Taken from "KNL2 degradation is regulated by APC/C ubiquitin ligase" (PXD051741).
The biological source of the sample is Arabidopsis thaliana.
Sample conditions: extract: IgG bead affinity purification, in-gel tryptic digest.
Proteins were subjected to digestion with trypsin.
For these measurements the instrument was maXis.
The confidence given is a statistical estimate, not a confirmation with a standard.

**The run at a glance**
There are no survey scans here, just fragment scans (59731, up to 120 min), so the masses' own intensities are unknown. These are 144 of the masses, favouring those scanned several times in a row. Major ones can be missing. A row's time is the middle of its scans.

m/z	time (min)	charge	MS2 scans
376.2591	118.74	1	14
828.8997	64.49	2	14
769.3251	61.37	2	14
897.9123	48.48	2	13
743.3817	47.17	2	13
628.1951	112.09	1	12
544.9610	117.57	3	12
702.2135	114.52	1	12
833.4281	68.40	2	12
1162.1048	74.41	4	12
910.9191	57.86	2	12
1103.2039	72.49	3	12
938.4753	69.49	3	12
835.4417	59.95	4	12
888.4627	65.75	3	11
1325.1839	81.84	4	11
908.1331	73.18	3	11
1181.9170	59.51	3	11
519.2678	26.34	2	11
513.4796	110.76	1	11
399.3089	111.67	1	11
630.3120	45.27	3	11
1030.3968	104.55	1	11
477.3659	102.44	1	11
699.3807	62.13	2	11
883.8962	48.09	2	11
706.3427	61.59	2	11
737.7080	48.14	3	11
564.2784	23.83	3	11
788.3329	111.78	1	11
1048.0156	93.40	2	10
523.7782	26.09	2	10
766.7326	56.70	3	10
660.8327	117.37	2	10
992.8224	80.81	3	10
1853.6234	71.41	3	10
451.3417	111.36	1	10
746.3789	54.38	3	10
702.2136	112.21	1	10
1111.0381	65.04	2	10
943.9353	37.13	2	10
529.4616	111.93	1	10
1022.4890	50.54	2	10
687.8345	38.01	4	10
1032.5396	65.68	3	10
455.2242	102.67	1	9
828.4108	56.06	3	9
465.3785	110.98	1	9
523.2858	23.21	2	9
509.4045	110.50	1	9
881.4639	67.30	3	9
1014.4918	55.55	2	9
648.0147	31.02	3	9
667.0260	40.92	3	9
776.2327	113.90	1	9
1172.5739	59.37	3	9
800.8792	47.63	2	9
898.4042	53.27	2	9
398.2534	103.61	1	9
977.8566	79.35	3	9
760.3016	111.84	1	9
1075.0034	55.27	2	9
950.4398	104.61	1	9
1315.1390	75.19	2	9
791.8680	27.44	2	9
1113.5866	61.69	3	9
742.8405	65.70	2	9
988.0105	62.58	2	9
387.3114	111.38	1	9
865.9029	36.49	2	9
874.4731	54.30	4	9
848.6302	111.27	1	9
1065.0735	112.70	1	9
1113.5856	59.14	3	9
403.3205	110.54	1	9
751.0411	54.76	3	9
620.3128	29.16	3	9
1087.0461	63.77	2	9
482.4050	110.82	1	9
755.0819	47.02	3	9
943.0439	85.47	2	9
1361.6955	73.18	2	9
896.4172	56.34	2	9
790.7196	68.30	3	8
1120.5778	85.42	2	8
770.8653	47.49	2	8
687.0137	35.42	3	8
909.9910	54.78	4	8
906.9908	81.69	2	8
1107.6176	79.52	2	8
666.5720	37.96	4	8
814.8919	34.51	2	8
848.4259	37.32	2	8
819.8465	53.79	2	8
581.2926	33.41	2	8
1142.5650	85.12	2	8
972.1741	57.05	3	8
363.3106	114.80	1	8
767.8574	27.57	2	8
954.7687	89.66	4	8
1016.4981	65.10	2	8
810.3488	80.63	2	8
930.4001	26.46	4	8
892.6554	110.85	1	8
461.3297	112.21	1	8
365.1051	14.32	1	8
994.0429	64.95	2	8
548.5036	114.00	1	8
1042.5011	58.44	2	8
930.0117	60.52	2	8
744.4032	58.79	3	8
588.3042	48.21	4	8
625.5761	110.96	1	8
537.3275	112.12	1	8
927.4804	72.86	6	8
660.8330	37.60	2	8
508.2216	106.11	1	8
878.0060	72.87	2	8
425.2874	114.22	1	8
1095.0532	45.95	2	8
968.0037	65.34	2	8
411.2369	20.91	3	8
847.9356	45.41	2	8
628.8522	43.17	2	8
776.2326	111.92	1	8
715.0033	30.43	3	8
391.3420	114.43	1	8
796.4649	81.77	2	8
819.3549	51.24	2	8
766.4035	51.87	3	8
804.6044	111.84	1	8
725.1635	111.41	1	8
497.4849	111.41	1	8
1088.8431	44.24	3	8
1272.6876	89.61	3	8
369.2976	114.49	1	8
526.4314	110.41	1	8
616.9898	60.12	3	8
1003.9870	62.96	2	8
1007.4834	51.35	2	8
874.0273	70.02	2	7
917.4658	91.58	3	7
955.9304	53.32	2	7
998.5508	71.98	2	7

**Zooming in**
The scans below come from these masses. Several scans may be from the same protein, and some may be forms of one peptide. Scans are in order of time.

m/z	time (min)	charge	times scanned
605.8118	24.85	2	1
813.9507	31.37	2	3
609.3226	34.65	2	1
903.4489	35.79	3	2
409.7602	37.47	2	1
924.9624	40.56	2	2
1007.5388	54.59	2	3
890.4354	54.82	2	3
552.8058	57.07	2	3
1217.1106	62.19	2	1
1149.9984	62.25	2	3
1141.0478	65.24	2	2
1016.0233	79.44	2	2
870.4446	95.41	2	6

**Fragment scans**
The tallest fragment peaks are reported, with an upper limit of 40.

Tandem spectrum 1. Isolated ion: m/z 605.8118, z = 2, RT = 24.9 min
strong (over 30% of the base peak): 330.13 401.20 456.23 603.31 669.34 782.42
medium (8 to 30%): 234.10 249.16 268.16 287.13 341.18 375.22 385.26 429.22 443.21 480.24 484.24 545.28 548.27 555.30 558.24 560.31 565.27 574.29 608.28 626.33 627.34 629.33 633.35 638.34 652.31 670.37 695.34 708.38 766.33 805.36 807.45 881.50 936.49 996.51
Candidates:
- VDDVINVSGHR (prob. 99%)
Protein: Acetyl-coenzyme A synthetase, chloroplastic/glyoxysomal (ACS, B9DGD6)
Fragment matches: 456.23 is y4+, 555.30 is y5+, 669.34 is y6+, 782.42 is y7+, 881.50 is y8+, 996.51 is y9+, 330.13 is b3+, 652.31 is y6-NH3+, 443.21 is int DDVI

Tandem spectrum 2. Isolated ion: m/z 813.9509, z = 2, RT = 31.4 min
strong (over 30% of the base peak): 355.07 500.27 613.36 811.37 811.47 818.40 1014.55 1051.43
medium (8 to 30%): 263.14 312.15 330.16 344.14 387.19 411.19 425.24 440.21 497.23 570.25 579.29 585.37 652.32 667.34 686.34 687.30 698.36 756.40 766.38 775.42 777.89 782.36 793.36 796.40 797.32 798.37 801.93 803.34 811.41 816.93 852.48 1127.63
Candidates:
- KEEILPAAPVTTETK (prob. 90%)
Protein: Patellin-2 (PATL2, Q56ZI2)
Fragment matches: 579.29 is y5+, 775.42 is y7+, 1014.55 is y10+, 1127.63 is y11+, 387.19 is b3+, 500.27 is b4+, 613.36 is b5+, 852.48 is b8+

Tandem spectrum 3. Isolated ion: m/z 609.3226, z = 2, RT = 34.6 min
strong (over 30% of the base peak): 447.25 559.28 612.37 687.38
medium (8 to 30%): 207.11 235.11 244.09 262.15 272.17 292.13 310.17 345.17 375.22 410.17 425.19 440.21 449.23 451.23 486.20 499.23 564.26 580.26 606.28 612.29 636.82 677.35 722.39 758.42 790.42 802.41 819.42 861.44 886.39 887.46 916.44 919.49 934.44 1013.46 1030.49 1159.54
Candidates:
- AIVDAALDQSSK (prob. 90%)
Protein: Acetyl-coenzyme A synthetase, chloroplastic/glyoxysomal (ACS, B9DGD6)
Fragment matches: 449.23 is y4+, 564.26 is y5+, 677.35 is y6+, 819.42 is y8+, 934.44 is y9+, 802.41 is y8-NH3+, 916.44 is y9-H2O+

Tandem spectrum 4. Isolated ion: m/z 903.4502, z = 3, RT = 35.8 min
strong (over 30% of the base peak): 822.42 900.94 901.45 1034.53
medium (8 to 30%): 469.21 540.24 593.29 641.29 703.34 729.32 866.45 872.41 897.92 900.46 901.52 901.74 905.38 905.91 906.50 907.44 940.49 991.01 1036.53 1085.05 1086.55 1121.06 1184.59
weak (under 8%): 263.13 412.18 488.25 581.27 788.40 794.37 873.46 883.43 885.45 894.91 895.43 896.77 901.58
Candidates:
- AGDPQATSTASNSGVSVGQKPFVPSYR (prob. 60%)
Protein: TOM1-like protein 6 (TOL6, O80910), if the peptide is right
Fragment matches: 940.49 is y18++, 991.01 is y19++, 1034.53 is y20++, 1085.05 is y21++, 1184.59 is y23++, 822.42 is y24+++, 469.21 is b5+, 540.24 is b6+, 641.29 is b7+, 412.18 is int DPQA

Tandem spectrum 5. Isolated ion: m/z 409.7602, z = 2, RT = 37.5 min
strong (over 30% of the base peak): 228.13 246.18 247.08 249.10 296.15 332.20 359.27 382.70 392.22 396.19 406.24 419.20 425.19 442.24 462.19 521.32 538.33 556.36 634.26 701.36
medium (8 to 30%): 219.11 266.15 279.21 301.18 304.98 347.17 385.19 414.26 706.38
Candidates: not identified

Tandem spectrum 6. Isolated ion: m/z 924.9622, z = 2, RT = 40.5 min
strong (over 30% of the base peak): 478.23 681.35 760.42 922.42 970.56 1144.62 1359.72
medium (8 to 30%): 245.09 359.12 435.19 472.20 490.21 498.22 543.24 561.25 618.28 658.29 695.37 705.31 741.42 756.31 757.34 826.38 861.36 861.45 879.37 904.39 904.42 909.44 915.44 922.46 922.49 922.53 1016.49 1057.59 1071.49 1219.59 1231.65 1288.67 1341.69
Candidates:
- DSSSIAGSSSPIPATVSTGK (prob. 90%)
Protein: TOM1-like protein 6 (TOL6, O80910)
Fragment matches: 760.42 is y8+, 970.56 is y10+, 1057.59 is y11+, 1144.62 is y12+, 1231.65 is y13+, 1288.67 is y14+, 1359.72 is y15+, 490.21 is b5+, 561.25 is b6+, 618.28 is b7+, 705.31 is b8+, 879.37 is b10+, 1341.69 is y15-H2O+, 359.12 is b4-H2O+, 472.20 is b5-H2O+, 543.24 is b6-H2O+, 861.36 is b10-H2O+, 1071.49 is b12-H2O+

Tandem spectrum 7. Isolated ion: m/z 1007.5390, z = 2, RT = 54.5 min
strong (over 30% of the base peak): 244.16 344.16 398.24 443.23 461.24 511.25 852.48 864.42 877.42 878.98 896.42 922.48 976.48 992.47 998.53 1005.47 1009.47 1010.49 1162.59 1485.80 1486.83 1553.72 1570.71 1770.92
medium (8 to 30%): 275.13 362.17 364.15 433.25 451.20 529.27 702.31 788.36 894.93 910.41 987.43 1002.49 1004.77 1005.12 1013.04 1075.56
Candidates:
- IGSPSSPILSVVSSSGSLDPK (prob. 90%)
Protein: Acetyl-coenzyme A synthetase, chloroplastic/glyoxysomal (ACS, B9DGD6)
Fragment matches: 244.16 is y2+, 877.42 is y9+, 976.48 is y10+, 1075.56 is y11+, 1162.59 is y12+, 1485.80 is y15+, 878.98 is y18++, 922.48 is y19++, 529.27 is b6+, 852.48 is b9+, 1770.92 is b19+, 511.25 is b6-H2O+, 998.53 is precursor-H2O++

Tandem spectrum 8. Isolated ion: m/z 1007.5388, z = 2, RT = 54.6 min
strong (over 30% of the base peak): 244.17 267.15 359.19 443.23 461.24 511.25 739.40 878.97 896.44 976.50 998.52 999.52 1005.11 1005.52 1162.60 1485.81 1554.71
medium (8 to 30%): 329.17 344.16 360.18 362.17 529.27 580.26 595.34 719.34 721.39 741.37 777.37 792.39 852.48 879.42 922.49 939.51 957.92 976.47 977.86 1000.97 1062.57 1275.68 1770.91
Same precursor as scan 7 and at about the same time. The peaks in common include that scan's b6+, b9+, b19+, y2+, y12+, y15+, y18++ and y19++.
Candidates:
- IGSPSSPILSVVSSSGSLDPK (prob. 90%)
Protein: Acetyl-coenzyme A synthetase, chloroplastic/glyoxysomal (ACS, B9DGD6)
Fragment matches: 244.17 is y2+, 359.19 is y3+, 976.50 is y10+, 1162.60 is y12+, 1275.68 is y13+, 1485.81 is y15+, 878.97 is y18++, 922.49 is y19++, 529.27 is b6+, 739.40 is b8+, 852.48 is b9+, 939.51 is b10+, 1770.91 is b19+, 511.25 is b6-H2O+, 721.39 is b8-H2O+, 998.52 is precursor-H2O++, 595.34 is int PSSPIL

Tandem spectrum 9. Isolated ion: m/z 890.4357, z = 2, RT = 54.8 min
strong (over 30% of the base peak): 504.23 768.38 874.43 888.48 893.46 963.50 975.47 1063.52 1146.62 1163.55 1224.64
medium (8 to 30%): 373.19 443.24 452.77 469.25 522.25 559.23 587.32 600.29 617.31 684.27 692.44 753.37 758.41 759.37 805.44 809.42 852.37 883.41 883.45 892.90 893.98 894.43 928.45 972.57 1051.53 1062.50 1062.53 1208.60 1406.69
Candidates:
- LMQMLTSTGDDELLGR (prob. 90%)
Protein: TOM1-like protein 6 (TOL6, O80910)
Fragment matches: 874.43 is y8+, 975.47 is y9+, 1062.50 is y10+, 1163.55 is y11+, 768.38 is y14++, 373.19 is b3+, 504.23 is b4+, 617.31 is b5+, 759.37 is y14-H2O++, 600.29 is b5-NH3+

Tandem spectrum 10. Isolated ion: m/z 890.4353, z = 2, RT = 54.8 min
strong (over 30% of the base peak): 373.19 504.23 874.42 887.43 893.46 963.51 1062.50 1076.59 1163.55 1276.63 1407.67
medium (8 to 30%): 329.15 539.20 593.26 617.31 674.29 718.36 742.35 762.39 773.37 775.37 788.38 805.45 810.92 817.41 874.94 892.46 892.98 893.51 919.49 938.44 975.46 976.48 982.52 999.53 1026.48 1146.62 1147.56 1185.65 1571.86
The same precursor as scan 9 and at about the same time. The peaks in common include that scan's b3+, b4+, b5+, y8+, y9+, y10+ and y11+.
Candidates:
- LMQMLTSTGDDELLGR (prob. 90%)
Protein: TOM1-like protein 6 (TOL6, O80910)
Fragment matches: 817.41 is y7+, 874.42 is y8+, 975.46 is y9+, 1062.50 is y10+, 1163.55 is y11+, 1276.63 is y12+, 1407.67 is y13+, 373.19 is b3+, 504.23 is b4+, 617.31 is b5+, 718.36 is b6+

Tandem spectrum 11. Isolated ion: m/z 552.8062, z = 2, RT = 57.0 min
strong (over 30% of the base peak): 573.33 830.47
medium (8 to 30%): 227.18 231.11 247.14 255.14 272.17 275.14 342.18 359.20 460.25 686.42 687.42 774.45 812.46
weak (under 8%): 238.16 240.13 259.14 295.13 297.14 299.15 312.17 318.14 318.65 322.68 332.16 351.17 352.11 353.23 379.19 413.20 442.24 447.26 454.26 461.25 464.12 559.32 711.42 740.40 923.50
Candidates:
- (+26)-TFGSIITSPR (prob. 80%)
Protein: Patellin-2 (PATL2, Q56ZI2) (or a close relative), if the peptide is right
Fragment matches: 272.17 is y2+, 359.20 is y3+, 460.25 is y4+, 573.33 is y5+, 686.42 is y6+, 830.47 is y8+, 275.14 is b2+, 332.16 is b3+, 255.14 is y2-NH3+, 342.18 is y3-NH3+, 442.24 is y4-H2O+, 812.46 is y8-H2O+, 247.14 is a2+, 227.18 is int II

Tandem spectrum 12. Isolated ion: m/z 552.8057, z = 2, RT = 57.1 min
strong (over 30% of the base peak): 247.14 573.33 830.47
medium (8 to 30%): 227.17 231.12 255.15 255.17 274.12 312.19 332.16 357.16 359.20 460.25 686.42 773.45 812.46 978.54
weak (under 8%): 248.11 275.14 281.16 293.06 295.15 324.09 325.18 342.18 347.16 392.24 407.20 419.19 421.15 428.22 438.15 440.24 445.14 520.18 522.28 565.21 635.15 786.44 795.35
Candidates:
- (+26)-TFGSIITSPR (prob. 85%)
Protein: Patellin-2 (PATL2, Q56ZI2) (or a close relative)
Fragment matches: 359.20 is y3+, 460.25 is y4+, 573.33 is y5+, 686.42 is y6+, 773.45 is y7+, 830.47 is y8+, 275.14 is b2+, 332.16 is b3+, 419.19 is b4+, 255.15 is y2-NH3+, 342.18 is y3-NH3+, 812.46 is y8-H2O+, 247.14 is a2+, 227.17 is int II

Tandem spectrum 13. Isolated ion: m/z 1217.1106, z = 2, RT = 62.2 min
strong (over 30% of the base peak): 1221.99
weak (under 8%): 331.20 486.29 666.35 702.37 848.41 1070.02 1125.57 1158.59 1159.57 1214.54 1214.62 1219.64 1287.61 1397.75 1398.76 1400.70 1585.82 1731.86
Candidates:
- ALTSLSEPSFLEPNVPDSFAPSK (prob. 90%)
Protein: AUGMIN subunit 6 (AUG6, Q94BP7)
Fragment matches: 331.20 is y3+, 848.41 is y8+, 1158.59 is y11+, 1287.61 is y12+, 1400.70 is y13+, 1731.86 is y16+, 486.29 is b5+, 702.37 is b7+, 1585.82 is b15+

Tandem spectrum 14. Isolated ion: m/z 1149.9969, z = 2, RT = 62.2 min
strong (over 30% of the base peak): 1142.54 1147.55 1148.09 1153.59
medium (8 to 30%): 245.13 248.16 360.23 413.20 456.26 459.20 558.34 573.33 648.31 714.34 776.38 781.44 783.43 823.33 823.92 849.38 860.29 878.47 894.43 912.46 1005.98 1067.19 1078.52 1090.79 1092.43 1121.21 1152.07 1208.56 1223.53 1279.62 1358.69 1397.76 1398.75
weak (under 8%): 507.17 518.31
Candidates:
- SPIDEEYEEEEDEFAQLAR (prob. 60%)
Protein: TOM1-like protein 6 (TOL6, O80910), if the peptide is right
Fragment matches: 558.34 is y5+, 1078.52 is y9+, 413.20 is b4+, 1092.43 is b9+

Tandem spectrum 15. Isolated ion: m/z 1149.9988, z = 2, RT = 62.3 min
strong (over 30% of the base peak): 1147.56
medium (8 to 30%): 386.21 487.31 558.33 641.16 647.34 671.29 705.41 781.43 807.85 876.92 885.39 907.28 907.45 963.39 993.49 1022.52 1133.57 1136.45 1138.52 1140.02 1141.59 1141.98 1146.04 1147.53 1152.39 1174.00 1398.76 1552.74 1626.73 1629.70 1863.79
Candidates:
- SPIDEEYEEEEDEFAQLAR (prob. 60%)
Protein: TOM1-like protein 6 (TOL6, O80910), if the peptide is right
Fragment matches: 558.33 is y5+, 705.41 is y6+, 671.29 is b6+, 963.39 is b8+

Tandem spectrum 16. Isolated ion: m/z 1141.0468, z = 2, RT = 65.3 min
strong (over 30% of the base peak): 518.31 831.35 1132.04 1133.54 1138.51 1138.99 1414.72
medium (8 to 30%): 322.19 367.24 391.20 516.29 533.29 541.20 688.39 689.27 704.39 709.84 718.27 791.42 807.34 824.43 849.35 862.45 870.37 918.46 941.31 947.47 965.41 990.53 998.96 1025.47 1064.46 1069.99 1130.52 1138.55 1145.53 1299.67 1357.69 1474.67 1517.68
Candidates: unknown

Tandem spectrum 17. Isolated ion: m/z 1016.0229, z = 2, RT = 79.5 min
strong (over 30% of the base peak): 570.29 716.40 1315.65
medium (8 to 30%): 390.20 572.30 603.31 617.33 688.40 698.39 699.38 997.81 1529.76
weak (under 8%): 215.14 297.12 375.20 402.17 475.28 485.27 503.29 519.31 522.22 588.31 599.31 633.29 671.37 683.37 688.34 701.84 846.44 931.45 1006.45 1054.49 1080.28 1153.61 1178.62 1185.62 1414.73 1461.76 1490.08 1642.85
Candidates:
- ELFINVPWWYIPYYK (prob. 99%)
Protein: Patellin-2 (PATL2, Q56ZI2) (or a close relative)
Fragment matches: 570.29 is y4+, 683.37 is y5+, 846.44 is y6+, 1315.65 is y9+, 1414.73 is y10+, 390.20 is b3+, 503.29 is b4+, 617.33 is b5+, 716.40 is b6+, 1185.62 is b9+, 1461.76 is b11+, 485.27 is b4-H2O+, 599.31 is b5-H2O+, 698.39 is b6-H2O+, 699.38 is b6-NH3+, 215.14 is a2+, 688.40 is a6+

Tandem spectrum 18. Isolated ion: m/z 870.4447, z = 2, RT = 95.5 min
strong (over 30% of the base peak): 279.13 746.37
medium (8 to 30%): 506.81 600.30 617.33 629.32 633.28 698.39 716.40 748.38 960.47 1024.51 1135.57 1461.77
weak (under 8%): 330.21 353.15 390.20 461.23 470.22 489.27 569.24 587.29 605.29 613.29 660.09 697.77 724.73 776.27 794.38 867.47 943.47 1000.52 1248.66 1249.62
Relative to scan 17, the neutral mass is about 291.16 Da lighter. Shared peaks include that scan's b3+, b5+, b6+ and b11+. Moved by the same mass: that scan's y4+ to 279.13 (y2+ here), y9+ to 1024.51 (y7+ here).
Candidates:
- ELFINVPWWYIPY (prob. 80%)
Protein: Patellin-2 (PATL2, Q56ZI2) (or a close relative), if the peptide is right
Fragment matches: 279.13 is y2+, 1024.51 is y7+, 390.20 is b3+, 617.33 is b5+, 716.40 is b6+, 1461.77 is b11+, 600.30 is b5-NH3+, 698.39 is b6-H2O+, 470.22 is int PWW, 746.37 is int PWWYI

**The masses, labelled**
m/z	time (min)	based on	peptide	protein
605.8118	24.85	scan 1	VDDVINVSGHR	ACS
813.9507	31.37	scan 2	KEEILPAAPVTTETK	PATL2
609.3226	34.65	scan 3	AIVDAALDQSSK	ACS
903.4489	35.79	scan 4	AGDPQATSTASNSGVSVGQKPFVPSYR (uncertain)	TOL6, if the peptide is right
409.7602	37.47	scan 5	no label	-
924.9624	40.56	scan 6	DSSSIAGSSSPIPATVSTGK	TOL6
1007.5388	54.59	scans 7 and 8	IGSPSSPILSVVSSSGSLDPK	ACS
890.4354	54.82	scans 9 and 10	LMQMLTSTGDDELLGR	TOL6
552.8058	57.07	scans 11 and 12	(+26)-TFGSIITSPR	PATL2 (or a close relative)
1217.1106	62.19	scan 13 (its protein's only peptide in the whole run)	ALTSLSEPSFLEPNVPDSFAPSK	AUG6 (rests on one peptide)
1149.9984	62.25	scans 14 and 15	SPIDEEYEEEEDEFAQLAR (uncertain)	TOL6, if the peptide is right
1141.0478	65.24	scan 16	no label	-
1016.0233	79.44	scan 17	ELFINVPWWYIPYYK	PATL2 (or a close relative)
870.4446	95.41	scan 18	ELFINVPWWYIPY (uncertain)	PATL2 (or a close relative), if the peptide is right

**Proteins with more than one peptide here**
- Scans 1, 3, 7 and 8: 3 peptides of Acetyl-coenzyme A synthetase, chloroplastic/glyoxysomal (ACS, B9DGD6). These scans cover residues 3-23, 290-301 and 612-622 of its 743 residues.
- Scans 2, 12 and 17: 3 peptides of Patellin-2 (PATL2, Q56ZI2). These scans cover residues 211-225 and 514-538 of its 683 residues. 2 of the peptides could also come from a close relative. Scans 11 and 18 may belong here too.
- Scans 6, 9 and 10: 2 peptides of TOM1-like protein 6 (TOL6, O80910). These scans cover residues 282-297 and 349-368 of its 671 residues. Scans 4, 14 and 15 may belong here too.